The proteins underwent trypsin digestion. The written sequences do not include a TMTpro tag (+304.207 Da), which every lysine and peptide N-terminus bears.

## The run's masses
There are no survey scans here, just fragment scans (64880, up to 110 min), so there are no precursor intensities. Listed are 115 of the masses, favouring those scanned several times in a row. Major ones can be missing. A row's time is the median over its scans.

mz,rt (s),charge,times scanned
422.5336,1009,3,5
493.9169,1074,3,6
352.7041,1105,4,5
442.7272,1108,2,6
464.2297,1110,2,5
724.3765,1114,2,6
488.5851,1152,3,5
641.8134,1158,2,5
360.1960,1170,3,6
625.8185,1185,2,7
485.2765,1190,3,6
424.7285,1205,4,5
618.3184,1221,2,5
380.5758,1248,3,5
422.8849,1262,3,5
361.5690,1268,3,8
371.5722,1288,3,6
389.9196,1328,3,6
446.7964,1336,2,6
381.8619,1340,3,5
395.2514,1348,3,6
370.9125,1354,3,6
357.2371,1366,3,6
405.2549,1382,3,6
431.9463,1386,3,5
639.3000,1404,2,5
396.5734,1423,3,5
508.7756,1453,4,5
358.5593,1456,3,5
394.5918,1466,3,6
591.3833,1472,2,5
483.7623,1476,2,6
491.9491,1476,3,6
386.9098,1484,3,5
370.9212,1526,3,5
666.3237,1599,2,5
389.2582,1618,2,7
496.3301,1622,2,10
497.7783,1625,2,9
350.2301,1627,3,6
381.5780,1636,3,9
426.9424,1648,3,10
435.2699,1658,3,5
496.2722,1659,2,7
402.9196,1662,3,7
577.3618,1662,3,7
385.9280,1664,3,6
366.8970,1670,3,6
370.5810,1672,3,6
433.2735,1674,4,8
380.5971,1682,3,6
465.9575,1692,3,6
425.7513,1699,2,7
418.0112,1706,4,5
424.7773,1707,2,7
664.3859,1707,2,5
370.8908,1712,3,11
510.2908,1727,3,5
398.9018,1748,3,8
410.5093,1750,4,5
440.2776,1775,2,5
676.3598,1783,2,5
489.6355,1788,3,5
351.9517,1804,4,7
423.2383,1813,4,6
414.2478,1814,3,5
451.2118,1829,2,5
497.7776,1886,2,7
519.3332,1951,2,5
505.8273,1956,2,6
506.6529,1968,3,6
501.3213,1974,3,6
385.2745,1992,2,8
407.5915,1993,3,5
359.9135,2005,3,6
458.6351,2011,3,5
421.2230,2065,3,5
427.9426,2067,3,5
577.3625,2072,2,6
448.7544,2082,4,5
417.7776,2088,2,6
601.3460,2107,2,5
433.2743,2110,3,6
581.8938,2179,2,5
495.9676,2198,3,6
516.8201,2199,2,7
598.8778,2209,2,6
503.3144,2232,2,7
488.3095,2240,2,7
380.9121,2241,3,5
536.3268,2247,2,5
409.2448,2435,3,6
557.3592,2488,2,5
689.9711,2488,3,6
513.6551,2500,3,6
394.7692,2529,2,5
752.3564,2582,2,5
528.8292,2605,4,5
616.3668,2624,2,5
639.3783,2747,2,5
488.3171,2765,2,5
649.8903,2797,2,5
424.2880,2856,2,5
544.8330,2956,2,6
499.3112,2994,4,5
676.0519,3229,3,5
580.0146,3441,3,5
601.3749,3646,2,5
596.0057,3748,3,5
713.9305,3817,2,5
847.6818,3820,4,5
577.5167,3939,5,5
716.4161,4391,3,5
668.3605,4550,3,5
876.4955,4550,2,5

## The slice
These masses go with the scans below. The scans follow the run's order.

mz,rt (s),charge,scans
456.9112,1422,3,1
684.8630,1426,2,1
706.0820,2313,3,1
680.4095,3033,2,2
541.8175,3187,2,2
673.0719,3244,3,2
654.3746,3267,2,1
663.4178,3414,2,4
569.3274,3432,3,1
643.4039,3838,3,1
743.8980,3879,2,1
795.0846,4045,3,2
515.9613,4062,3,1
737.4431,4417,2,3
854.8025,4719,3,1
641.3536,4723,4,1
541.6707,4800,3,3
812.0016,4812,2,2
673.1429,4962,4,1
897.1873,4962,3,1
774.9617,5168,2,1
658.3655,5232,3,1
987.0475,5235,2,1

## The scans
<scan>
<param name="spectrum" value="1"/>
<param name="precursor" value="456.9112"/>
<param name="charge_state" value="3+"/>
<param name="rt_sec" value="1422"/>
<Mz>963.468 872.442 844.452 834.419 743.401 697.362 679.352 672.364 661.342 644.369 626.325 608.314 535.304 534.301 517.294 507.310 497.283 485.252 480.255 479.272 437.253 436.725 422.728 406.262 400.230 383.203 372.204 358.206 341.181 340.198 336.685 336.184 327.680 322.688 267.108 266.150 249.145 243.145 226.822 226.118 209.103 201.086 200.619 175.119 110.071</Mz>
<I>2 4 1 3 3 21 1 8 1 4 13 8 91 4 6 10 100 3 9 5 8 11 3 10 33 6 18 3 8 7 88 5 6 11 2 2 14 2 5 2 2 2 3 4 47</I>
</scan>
Annotation:
175.119 → y1 +R
400.230 → y4 +PAG
200.619 → y4^2
497.283 → y5 +P
249.145 → y5^2
626.325 → y6 +E
697.362 → y7 +A
834.419 → y8 +H
963.468 → y9 +E
406.262 → b1 +T
535.304 → b2 +E
672.364 → b3 +H
336.685 → b3^2
743.401 → b4 +A
372.204 → b4^2
872.442 → b5 +E
436.725 → b5^2
485.252 → b6^2 +P
383.203 → y4-17
480.255 → y5-17
608.314 → y6-18
679.352 → y7-18
517.294 → b2-18
327.680 → b3-18^2
507.310 → a2
644.369 → a3
844.452 → a5
201.086 → internal AE
209.103 → internal HA
226.118 → internal PAG
266.150 → internal PPA
267.108 → internal EH
110.071 → imm H
Assignment: TEHAEPPAGR
How sure: confident
Runners-up: none in contention

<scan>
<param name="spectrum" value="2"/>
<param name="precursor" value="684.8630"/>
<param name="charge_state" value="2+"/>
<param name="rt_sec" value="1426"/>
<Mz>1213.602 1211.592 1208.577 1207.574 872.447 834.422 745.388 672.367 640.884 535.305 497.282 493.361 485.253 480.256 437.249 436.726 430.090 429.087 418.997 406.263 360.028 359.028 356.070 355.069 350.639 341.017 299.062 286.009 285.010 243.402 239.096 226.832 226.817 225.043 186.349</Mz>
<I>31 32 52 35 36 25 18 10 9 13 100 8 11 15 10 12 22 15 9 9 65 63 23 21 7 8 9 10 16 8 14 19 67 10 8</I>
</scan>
Same neutral mass as scan 1, at another charge and at about the same time. The peaks in common include scan 1's b1, b2, b3, b5, b5^2, b6^2, y5 and y8.
Annotation:
497.282 → y5
834.422 → y8 +HAE
406.263 → b1 +T
535.305 → b2 +E
672.367 → b3 +H
872.447 → b5 +AE
436.726 → b5^2
485.253 → b6^2 +P
480.256 → y5-17
Assignment: TEHAEPPAGR
How sure: confident
Runners-up: none in contention

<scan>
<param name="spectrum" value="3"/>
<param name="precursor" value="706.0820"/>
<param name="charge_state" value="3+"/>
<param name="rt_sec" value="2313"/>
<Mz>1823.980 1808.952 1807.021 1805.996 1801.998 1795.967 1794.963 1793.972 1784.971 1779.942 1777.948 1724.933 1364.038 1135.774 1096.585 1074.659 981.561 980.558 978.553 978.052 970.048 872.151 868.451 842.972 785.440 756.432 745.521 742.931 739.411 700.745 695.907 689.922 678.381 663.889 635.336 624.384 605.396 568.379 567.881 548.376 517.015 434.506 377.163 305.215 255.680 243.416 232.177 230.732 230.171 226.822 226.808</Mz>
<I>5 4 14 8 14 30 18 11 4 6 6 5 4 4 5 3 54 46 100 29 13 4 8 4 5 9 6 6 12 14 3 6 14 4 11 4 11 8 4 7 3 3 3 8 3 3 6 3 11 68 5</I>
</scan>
Annotation:
548.376 → y2 +PK
605.396 → y3 +G
567.881 → y5^2 +PK
624.384 → b2 +YR
739.411 → b3 +D
868.451 → b4 +E
756.432 → b7^2 +NPK
305.215 → cleaved tag
Assignment: YRDENPKGPK
How sure: fairly confident
Runners-up: none in contention

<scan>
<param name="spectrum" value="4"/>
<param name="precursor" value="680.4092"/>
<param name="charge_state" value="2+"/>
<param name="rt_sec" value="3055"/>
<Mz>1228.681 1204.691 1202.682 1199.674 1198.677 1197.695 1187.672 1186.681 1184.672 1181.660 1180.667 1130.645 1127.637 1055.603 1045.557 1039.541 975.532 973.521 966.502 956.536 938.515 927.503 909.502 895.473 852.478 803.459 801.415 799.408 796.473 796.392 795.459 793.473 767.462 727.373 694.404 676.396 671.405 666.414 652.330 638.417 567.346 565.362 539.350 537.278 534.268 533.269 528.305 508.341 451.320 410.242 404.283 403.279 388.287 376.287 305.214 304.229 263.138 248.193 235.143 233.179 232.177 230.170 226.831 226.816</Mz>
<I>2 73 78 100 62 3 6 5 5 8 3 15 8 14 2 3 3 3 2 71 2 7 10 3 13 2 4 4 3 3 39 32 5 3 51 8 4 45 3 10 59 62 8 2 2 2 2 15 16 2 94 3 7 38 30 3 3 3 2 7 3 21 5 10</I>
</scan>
Annotation:
451.320 → y1 +K
508.341 → y2 +G
565.362 → y3 +G
694.404 → y4 +E
793.473 → y5 +V
956.536 → y6 +Y
404.283 → b1 +V
567.346 → b2 +Y
666.414 → b3 +V
795.459 → b4 +E
852.478 → b5 +G
909.502 → b6 +G
676.396 → y4-18
376.287 → a1
539.350 → a2
638.417 → a3
767.462 → a4
671.405 → p-18^2
235.143 → internal YV-28
263.138 → internal YV
305.214 → cleaved tag
Assignment: VYVEGGK
How sure: confident
Runners-up: none in contention

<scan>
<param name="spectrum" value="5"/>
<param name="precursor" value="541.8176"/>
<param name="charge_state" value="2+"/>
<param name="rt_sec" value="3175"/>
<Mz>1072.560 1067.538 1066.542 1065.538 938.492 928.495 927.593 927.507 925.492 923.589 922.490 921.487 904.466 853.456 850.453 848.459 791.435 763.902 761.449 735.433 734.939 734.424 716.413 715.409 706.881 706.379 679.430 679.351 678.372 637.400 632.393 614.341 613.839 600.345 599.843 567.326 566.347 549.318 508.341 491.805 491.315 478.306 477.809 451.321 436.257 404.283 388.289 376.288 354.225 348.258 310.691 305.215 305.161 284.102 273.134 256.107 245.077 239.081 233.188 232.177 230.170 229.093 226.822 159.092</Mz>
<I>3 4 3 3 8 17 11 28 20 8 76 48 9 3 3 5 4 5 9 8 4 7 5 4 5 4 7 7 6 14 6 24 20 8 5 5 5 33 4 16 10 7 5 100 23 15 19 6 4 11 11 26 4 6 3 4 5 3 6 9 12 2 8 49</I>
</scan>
Annotation:
679.351 → y6
404.283 → b1 +V
491.315 → b2 +S
761.449 → b5 +VGN
305.161 → y2-17
376.288 → a1
305.215 → cleaved tag
Assignment: VSVGNFR
How sure: fairly confident
Runners-up: none in contention

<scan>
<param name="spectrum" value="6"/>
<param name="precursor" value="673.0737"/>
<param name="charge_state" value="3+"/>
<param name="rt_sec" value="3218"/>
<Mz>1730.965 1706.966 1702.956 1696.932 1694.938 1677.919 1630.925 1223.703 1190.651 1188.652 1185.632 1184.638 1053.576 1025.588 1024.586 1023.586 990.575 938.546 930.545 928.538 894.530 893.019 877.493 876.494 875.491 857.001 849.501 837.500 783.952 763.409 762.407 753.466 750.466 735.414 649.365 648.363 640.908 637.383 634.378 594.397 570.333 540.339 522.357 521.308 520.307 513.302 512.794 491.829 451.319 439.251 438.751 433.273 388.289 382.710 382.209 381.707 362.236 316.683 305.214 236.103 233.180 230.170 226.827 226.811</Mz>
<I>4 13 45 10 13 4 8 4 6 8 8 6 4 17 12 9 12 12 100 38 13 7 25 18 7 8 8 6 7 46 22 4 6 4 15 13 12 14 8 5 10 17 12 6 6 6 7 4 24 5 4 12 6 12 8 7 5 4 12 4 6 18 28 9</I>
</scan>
Annotation:
451.319 → y1 +K
637.383 → y3 +GE
750.466 → y4 +L
837.500 → y5 +S
938.546 → y6 +T
1053.576 → y7 +D
362.236 → b1 +G
540.339 → b5^2
634.378 → b7^2 +TS
783.952 → b10^2 +LGE
305.214 → cleaved tag
Assignment: GGLKDTSLGEK
How sure: fairly confident
Runners-up: none in contention

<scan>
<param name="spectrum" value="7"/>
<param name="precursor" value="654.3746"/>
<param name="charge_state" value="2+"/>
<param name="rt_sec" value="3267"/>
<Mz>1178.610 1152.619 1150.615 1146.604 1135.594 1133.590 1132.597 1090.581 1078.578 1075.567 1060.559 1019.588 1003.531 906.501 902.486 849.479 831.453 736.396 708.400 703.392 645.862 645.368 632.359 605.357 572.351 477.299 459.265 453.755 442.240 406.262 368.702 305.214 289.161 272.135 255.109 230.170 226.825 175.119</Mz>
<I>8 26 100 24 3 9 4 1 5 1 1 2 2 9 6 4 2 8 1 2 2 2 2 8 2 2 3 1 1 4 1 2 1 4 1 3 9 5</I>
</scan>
Annotation:
175.119 → y1 +R
289.161 → y2 +N
459.265 → y4 +GI
572.351 → y5 +L
703.392 → y6 +M
831.453 → y7 +Q
902.486 → y8 +A
406.262 → b1 +T
477.299 → b2 +A
605.357 → b3 +Q
736.396 → b4 +M
849.479 → b5 +L
906.501 → b6 +G
1019.588 → b7 +I
272.135 → y2-17
442.240 → y4-17
708.400 → a4
645.368 → p-18^2
645.862 → p-17^2
305.214 → cleaved tag
Assignment: TAQMLGINR
How sure: confident
Runners-up: none in contention

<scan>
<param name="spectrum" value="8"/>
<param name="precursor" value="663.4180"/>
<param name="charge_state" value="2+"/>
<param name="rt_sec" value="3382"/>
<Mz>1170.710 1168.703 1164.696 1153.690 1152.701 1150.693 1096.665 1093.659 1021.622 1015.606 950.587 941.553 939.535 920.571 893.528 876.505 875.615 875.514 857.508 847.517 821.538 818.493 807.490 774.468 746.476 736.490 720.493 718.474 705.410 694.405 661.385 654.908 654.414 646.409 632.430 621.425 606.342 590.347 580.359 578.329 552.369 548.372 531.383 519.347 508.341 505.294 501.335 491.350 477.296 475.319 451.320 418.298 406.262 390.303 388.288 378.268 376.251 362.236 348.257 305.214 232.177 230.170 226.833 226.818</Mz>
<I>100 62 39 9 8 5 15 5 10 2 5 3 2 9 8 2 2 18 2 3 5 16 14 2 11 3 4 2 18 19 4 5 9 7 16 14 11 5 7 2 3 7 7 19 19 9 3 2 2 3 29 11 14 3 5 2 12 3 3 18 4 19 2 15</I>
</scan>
Annotation:
451.320 → y1 +K
508.341 → y2 +G
621.425 → y3 +L
720.493 → y4 +V
821.538 → y5 +T
950.587 → y6 +E
376.251 → b1 +A
505.294 → b2 +E
606.342 → b3 +T
705.410 → b4 +V
818.493 → b5 +L
875.514 → b6 +G
857.508 → b6-18
348.257 → a1
477.296 → a2
847.517 → a6
654.414 → p-18^2
654.908 → p-17^2
305.214 → cleaved tag
Assignment: AETVLGK
How sure: confident
Runners-up: none in contention

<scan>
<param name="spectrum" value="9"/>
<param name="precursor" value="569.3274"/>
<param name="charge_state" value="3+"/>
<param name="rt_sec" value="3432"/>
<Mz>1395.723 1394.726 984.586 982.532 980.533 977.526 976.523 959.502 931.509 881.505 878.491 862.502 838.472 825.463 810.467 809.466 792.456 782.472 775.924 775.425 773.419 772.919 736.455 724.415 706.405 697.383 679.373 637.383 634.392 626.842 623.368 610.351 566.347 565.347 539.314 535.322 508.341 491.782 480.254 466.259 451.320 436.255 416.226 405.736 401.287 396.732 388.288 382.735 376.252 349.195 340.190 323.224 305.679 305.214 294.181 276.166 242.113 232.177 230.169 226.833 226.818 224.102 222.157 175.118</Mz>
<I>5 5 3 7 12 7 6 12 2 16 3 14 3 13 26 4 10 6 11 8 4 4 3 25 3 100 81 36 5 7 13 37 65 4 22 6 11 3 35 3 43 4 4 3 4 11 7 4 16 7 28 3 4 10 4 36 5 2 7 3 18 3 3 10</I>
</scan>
Annotation:
451.320 → y1 +K
566.347 → y2 +D
637.383 → y3 +A
724.415 → y4 +S
825.463 → y5 +T
376.252 → b1 +A
539.314 → b2 +Y
610.351 → b3 +A
697.383 → b4 +S
810.467 → b5 +L
881.505 → b6 +A
706.405 → y4-18
878.491 → y6-18
679.373 → b4-18
792.456 → b5-18
782.472 → a5
305.214 → cleaved tag
Assignment: AYASLATSADK
How sure: confident
Runners-up: none in contention

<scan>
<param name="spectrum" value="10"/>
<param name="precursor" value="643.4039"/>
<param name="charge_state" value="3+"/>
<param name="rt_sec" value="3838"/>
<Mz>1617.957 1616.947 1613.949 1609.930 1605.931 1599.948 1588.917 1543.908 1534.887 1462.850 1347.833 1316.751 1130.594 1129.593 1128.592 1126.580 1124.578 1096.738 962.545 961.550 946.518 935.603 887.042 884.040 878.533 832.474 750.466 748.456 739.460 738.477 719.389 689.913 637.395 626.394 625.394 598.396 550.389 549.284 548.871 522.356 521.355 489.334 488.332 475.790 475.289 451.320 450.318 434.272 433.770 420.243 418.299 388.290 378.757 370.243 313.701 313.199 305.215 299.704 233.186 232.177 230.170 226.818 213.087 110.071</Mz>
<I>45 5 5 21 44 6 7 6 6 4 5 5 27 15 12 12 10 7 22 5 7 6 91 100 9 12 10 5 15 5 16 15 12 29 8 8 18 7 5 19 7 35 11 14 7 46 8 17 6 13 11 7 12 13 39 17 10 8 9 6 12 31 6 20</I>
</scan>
Annotation:
451.320 → y1 +K
550.389 → y2 +V
1096.738 → y4 +NK
548.871 → y4^2
420.243 → b1 +D
549.284 → b2 +E
719.389 → b4 +GL
832.474 → b5 +L
946.518 → b6 +N
689.913 → b7^2 +K
637.395 → p-18^3
305.215 → cleaved tag
Assignment: DEGLLNKVK
How sure: confident
Runners-up: none in contention

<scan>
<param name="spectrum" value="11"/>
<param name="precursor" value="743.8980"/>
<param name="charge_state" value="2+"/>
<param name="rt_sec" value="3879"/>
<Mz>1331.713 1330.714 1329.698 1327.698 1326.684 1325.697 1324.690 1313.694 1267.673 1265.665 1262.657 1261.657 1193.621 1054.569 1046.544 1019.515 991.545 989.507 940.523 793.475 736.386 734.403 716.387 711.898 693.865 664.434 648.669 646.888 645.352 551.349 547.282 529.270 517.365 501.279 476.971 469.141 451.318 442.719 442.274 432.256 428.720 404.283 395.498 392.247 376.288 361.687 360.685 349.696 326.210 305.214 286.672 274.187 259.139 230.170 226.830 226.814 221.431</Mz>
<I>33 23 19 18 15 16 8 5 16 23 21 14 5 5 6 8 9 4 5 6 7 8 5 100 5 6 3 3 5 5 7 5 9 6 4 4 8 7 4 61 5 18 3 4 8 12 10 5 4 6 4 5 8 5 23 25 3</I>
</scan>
Annotation: none
Assignment: no peptide assigned

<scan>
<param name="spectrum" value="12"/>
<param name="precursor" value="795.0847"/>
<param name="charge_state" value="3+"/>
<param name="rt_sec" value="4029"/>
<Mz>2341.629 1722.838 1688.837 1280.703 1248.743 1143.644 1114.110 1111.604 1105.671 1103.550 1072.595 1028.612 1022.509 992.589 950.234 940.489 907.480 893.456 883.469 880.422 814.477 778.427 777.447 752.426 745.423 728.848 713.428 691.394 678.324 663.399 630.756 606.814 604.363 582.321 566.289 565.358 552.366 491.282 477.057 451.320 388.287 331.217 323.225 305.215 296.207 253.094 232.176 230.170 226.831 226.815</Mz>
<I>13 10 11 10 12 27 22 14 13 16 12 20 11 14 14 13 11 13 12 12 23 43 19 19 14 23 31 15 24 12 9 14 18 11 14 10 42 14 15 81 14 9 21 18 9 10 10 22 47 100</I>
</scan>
Annotation:
713.428 → y6
814.477 → y7 +T
1028.612 → y9 +TI
1143.644 → y10 +D
1280.703 → y11 +H
1688.837 → y15
582.321 → b2 +NY
752.426 → b4 +IG
883.469 → b5 +M
940.489 → b6 +G
1103.550 → b7 +Y
678.324 → b9^2 +HD
728.848 → b10^2 +T
305.215 → cleaved tag
Assignment: NYIGMGYHDTITPTVIQR
How sure: confident
Runners-up: none in contention

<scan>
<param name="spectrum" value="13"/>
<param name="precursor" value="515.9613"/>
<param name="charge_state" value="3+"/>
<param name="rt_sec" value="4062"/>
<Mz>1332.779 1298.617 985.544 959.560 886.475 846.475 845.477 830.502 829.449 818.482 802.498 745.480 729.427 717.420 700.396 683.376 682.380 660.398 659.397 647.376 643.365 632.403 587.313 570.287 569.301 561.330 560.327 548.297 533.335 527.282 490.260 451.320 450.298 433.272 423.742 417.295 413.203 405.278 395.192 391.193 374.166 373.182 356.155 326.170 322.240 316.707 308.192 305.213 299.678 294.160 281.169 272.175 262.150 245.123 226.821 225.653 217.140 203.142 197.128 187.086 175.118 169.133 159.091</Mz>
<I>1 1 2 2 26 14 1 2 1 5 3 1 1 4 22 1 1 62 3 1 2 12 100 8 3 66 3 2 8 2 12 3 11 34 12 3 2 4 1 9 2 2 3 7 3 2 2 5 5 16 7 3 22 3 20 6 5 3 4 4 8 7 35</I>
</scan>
Annotation:
175.118 → y1 +R
262.150 → y2 +S
391.193 → y3 +E
490.260 → y4 +V
587.313 → y5 +P
294.160 → y5^2
700.396 → y6 +L
886.475 → y7 +W
985.544 → y8 +V
433.272 → b1 +Q
561.330 → b2 +Q
660.398 → b3 +V
846.475 → b4 +W
959.560 → b5 +L
245.123 → y2-17
373.182 → y3-18
374.166 → y3-17
569.301 → y5-18
570.287 → y5-17
682.380 → y6-18
683.376 → y6-17
548.297 → y9-18^2
643.365 → b3-17
829.449 → b4-17
405.278 → a1
533.335 → a2
632.403 → a3
818.482 → a4
169.133 → internal PV-28
197.128 → internal PV
326.170 → internal PVE
413.203 → internal PVES
159.091 → imm W
305.213 → cleaved tag
Assignment: QQVWLPVESR
How sure: confident
Runners-up: none in contention

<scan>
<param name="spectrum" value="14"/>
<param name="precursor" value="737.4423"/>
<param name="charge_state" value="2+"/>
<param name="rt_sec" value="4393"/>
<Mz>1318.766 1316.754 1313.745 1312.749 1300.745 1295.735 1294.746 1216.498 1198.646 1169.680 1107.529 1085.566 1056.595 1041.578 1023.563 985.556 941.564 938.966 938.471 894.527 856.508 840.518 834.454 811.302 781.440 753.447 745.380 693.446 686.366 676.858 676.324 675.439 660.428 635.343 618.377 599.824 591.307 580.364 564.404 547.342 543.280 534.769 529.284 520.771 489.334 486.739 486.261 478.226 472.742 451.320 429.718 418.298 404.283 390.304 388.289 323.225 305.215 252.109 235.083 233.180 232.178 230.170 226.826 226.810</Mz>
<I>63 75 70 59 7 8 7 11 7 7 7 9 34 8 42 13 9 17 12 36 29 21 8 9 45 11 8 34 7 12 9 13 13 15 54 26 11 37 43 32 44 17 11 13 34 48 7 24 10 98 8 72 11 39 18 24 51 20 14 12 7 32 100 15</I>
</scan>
Annotation:
451.320 → y1 +K
580.364 → y2 +E
693.446 → y3 +L
856.508 → y4 +Y
985.556 → y5 +E
1056.595 → y6 +A
418.298 → b1 +L
489.334 → b2 +A
618.377 → b3 +E
781.440 → b4 +Y
894.527 → b5 +L
1023.563 → b6 +E
675.439 → y3-18
390.304 → a1
753.447 → a4
305.215 → cleaved tag
Assignment: LAEYLEK
How sure: confident
Runners-up: none in contention

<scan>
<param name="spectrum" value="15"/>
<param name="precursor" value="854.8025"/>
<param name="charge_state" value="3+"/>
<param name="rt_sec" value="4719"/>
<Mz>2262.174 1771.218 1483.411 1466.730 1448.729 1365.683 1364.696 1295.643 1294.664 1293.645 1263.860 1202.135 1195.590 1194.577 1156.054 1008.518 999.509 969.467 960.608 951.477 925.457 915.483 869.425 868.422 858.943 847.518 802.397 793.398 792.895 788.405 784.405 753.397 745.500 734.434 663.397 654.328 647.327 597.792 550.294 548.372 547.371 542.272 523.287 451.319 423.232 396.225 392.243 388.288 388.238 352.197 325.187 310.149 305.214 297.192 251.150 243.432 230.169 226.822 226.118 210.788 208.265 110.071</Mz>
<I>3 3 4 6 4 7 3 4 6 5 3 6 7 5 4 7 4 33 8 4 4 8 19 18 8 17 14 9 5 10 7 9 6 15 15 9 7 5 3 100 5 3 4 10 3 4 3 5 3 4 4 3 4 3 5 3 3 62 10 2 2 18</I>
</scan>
Annotation:
451.319 → y1 +K
548.372 → y2 +P
663.397 → y3 +D
734.434 → y4 +A
847.518 → y5 +L
960.608 → y6 +L
392.243 → b1 +S
523.287 → b2 +M
654.328 → b3 +M
753.397 → b4 +V
868.422 → b5 +D
969.467 → b6 +T
1194.577 → b8 +PQ
1293.645 → b9 +V
1364.696 → b10 +A
792.895 → b12-18^2
999.509 → b16-17^2
226.118 → internal PQ
251.150 → internal HL
310.149 → internal ATH
325.187 → internal PQV
352.197 → internal THL
396.225 → internal PQVA
423.232 → internal ATHL
110.071 → imm H
305.214 → cleaved tag
793.398 → b12-18^2 iso1
869.425 → b5 iso1
1195.590 → b8 iso1
Assignment: SMMVDTPQVATHLLADPK
How sure: confident
Runners-up: none in contention

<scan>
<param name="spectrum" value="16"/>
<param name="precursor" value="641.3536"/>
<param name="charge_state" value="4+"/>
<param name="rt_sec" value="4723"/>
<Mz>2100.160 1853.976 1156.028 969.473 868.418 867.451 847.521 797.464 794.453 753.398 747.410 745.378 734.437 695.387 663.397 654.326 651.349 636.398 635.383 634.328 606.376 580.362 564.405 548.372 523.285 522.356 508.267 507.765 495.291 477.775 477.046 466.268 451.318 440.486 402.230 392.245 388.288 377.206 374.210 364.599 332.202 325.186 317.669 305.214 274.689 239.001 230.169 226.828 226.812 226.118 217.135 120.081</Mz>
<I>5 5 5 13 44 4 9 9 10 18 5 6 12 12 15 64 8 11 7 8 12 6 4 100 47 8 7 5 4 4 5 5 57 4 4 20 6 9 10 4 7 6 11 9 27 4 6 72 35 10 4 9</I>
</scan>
The same neutral mass as scan 15, in a different charge state and at about the same time. The peaks in common include that scan's b4, b5, b6, y1, y2, y3, y4 and y5.
Annotation:
451.318 → y1 +K
548.372 → y2 +P
274.689 → y2^2
663.397 → y3 +D
332.202 → y3^2
734.437 → y4 +A
847.521 → y5 +L
635.383 → y9^2
797.464 → y12^2 +PQV
392.245 → b1 +S
523.285 → b2 +M
654.326 → b3 +M
753.398 → b4 +V
868.418 → b5 +D
969.473 → b6 +T
495.291 → a2
226.118 → internal PQ
325.186 → internal PQV
634.328 → internal PQVATH
305.214 → cleaved tag
Assignment: SMMVDTPQVATHLLADPK
How sure: confident
Runners-up: none in contention

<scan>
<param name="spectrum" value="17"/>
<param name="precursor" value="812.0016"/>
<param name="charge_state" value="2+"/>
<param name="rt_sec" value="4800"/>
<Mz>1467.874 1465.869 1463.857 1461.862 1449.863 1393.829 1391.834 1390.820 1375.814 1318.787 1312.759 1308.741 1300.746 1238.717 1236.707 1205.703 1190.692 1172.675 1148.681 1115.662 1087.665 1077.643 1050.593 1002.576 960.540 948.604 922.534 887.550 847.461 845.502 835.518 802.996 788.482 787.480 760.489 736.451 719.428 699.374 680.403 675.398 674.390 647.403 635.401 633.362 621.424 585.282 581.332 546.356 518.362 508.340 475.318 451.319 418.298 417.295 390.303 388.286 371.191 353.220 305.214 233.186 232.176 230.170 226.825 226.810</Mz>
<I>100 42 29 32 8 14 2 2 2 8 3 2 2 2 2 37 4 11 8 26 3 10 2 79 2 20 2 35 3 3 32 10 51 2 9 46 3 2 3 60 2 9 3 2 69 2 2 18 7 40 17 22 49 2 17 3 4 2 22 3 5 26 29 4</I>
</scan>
Annotation:
451.319 → y1 +K
508.340 → y2 +G
621.424 → y3 +L
736.451 → y4 +D
835.518 → y5 +V
948.604 → y6 +I
1077.643 → y7 +E
1148.681 → y8 +A
1205.703 → y9 +G
418.298 → b1 +L
475.318 → b2 +G
546.356 → b3 +A
675.398 → b4 +E
788.482 → b5 +I
887.550 → b6 +V
1002.576 → b7 +D
1115.662 → b8 +L
1172.675 → b9 +G
719.428 → y4-17
390.303 → a1
518.362 → a3
647.403 → a4
760.489 → a5
1087.665 → a8
802.996 → p-18^2
371.191 → internal GAEI
305.214 → cleaved tag
Assignment: LGAEIVDLGK
How sure: confident
Runners-up: none in contention

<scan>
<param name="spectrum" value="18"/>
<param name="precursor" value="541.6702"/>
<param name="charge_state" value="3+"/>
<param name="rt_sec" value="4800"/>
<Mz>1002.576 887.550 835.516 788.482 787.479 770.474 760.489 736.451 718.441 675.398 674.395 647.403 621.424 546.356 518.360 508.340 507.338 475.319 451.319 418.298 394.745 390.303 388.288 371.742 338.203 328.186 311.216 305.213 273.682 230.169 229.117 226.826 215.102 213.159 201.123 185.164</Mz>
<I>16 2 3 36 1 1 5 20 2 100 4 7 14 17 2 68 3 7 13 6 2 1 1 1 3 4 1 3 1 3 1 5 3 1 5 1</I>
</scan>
The same neutral mass as scan 17, at another charge and at about the same time. Recurring here: that scan's b5, b6, b7, y1, y2, y3, y4 and y5.
Annotation:
451.319 → y1 +K
508.340 → y2 +G
621.424 → y3 +L
311.216 → y3^2
736.451 → y4 +D
835.516 → y5 +V
418.298 → b1 +L
475.319 → b2 +G
546.356 → b3 +A
675.398 → b4 +E
788.482 → b5 +I
887.550 → b6 +V
1002.576 → b7 +D
718.441 → y4-18
770.474 → b5-18
390.303 → a1
518.360 → a3
647.403 → a4
760.489 → a5
185.164 → internal IV-28
201.123 → internal DL-28
213.159 → internal IV
215.102 → internal VD
229.117 → internal DL
328.186 → internal IVD
305.213 → cleaved tag
Assignment: LGAEIVDLGK
How sure: confident
Runners-up: none in contention

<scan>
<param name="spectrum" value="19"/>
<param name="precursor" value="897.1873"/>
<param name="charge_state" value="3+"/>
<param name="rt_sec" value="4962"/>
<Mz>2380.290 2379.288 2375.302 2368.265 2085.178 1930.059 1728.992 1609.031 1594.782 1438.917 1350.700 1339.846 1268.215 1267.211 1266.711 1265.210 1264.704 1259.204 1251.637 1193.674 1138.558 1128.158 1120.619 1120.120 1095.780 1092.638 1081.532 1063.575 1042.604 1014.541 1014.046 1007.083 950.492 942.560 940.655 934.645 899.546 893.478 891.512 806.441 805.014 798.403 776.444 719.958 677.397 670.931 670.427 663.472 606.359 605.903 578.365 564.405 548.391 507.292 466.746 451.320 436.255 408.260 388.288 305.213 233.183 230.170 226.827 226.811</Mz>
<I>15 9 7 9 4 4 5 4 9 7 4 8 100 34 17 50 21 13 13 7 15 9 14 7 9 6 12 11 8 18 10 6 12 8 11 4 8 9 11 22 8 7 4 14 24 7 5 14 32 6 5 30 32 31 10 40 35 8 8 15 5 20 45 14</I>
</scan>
Annotation:
451.320 → y1 +K
564.405 → y2 +I
663.472 → y3 +V
1095.780 → y4 +K
548.391 → y4^2
605.903 → y5^2 +D
1339.846 → y6 +E
670.427 → y6^2
1438.917 → y7 +V
719.958 → y7^2
1609.031 → y9 +GI
805.014 → y9^2
942.560 → y12^2 +SGM
1007.083 → y13^2 +E
1042.604 → y14^2 +A
436.255 → b1 +M
507.292 → b2 +A
606.359 → b3 +V
677.397 → b4 +A
806.441 → b5 +E
893.478 → b6 +S
950.492 → b7 +G
1081.532 → b8 +M
1138.558 → b9 +G
1251.637 → b10 +I
1350.700 → b11 +V
1594.782 → b13 +ED
1014.046 → b14^2 +K
1063.575 → b15^2 +V
1120.120 → b16^2 +I
408.260 → a1
578.365 → a3
891.512 → p-17^3
776.444 → internal VEDK
305.213 → cleaved tag
670.931 → y6^2 iso1
1014.541 → b14^2 iso1
1120.619 → b16^2 iso1
Assignment: MAVAESGMGIVEDKVIK
How sure: confident
Runners-up: none in contention

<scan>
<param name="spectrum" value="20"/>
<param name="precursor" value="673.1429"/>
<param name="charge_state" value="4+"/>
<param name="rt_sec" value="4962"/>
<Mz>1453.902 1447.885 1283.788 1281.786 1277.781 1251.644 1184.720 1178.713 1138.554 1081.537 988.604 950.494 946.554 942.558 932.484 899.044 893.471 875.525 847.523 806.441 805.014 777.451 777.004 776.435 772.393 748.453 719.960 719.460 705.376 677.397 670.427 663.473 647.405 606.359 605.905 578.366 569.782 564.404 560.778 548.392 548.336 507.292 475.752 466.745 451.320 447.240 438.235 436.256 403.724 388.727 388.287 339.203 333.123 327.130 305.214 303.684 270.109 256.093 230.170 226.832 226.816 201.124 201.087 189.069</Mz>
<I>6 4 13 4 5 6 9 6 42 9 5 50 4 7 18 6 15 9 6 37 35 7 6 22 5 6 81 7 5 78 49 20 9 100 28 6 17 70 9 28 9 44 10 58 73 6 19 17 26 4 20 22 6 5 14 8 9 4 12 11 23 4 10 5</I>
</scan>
The same neutral mass as scan 19, at another charge and at about the same time. Recurring here: scan 19's y2, y3, y4^2, y5^2, y6^2, y7^2, y9^2 and y12^2.
Annotation:
451.320 → y1 +K
564.404 → y2 +I
663.473 → y3 +V
548.392 → y4^2 +K
605.905 → y5^2 +D
670.427 → y6^2 +E
719.960 → y7^2 +V
805.014 → y9^2 +GI
899.044 → y11^2 +GM
942.558 → y12^2 +S
436.256 → b1 +M
507.292 → b2 +A
606.359 → b3 +V
677.397 → b4 +A
806.441 → b5 +E
893.471 → b6 +S
950.494 → b7 +G
1081.537 → b8 +M
1138.554 → b9 +G
1251.644 → b10 +I
932.484 → b7-18
578.366 → a3
189.069 → internal GM
201.087 → internal AE
333.123 → internal SGMG
548.336 → internal DK
647.405 → internal DKV
305.214 → cleaved tag
Assignment: MAVAESGMGIVEDKVIK
How sure: confident
Runners-up: none in contention

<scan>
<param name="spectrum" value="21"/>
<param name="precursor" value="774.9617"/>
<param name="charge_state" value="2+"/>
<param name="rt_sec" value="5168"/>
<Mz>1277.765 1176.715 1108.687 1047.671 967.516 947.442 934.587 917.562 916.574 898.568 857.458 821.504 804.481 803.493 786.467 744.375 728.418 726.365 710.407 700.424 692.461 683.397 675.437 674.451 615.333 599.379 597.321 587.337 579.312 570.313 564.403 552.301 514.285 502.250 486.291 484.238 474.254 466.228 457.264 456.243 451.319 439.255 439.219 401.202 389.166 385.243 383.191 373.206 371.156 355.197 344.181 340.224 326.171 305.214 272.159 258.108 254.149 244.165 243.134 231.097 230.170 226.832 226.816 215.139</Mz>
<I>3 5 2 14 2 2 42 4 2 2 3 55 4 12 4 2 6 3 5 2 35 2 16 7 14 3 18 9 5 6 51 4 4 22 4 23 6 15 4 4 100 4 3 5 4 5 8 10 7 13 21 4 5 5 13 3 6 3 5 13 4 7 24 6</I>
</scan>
Annotation: none
Assignment: no peptide assigned

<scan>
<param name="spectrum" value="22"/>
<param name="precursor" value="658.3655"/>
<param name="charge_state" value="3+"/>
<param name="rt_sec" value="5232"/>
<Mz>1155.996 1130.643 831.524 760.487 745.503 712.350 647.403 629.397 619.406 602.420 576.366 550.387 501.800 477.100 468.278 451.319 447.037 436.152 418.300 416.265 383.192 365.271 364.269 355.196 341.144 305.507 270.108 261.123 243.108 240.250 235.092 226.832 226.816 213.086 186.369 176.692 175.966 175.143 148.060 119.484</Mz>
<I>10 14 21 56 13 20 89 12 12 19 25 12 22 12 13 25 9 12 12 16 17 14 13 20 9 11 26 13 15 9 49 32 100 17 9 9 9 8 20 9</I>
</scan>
Annotation:
148.060 → y1 +E
235.092 → y2 +S
418.300 → b1 +I
576.366 → b3 +AS
647.403 → b4 +A
760.487 → b5 +I
831.524 → b6 +A
1130.643 → b9 +NGQ
712.350 → y7-18
629.397 → b4-18
619.406 → a4
243.108 → internal ANG
270.108 → internal PDG
383.192 → internal IPDG
Assignment: IASAIANGQIPDGLLSE
How sure: confident
Runners-up: none in contention

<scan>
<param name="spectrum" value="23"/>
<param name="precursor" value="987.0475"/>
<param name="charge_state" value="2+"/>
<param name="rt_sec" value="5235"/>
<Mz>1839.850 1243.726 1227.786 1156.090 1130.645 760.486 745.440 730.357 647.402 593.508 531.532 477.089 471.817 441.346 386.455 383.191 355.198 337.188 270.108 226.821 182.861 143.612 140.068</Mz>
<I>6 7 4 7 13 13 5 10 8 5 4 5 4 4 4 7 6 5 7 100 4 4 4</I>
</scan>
The same neutral mass as scan 22, at another charge and at about the same time. Shared peaks include scan 22's b4, b5 and b9.
Annotation:
730.357 → y7
647.402 → b4
760.486 → b5 +I
1130.645 → b9
1243.726 → b10 +I
270.108 → internal PDG
383.191 → internal IPDG
Assignment: IASAIANGQIPDGLLSE
How sure: fairly confident
Runners-up: none in contention

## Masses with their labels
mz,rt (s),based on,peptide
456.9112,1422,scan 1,TEHAEPPAGR
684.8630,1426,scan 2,TEHAEPPAGR
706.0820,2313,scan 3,YRDENPKGPK
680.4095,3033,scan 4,VYVEGGK
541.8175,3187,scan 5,VSVGNFR
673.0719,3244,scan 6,GGLKDTSLGEK
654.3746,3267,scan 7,TAQMLGINR
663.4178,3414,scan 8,AETVLGK
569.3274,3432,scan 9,AYASLATSADK
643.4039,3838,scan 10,DEGLLNKVK
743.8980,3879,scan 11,not assigned
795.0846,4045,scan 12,NYIGMGYHDTITPTVIQR
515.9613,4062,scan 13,QQVWLPVESR
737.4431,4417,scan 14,LAEYLEK
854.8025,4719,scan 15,SMMVDTPQVATHLLADPK
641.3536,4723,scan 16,SMMVDTPQVATHLLADPK
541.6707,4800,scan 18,LGAEIVDLGK
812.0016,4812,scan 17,LGAEIVDLGK
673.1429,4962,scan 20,MAVAESGMGIVEDKVIK
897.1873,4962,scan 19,MAVAESGMGIVEDKVIK
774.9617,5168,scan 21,not assigned
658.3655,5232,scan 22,IASAIANGQIPDGLLSE
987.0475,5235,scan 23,IASAIANGQIPDGLLSE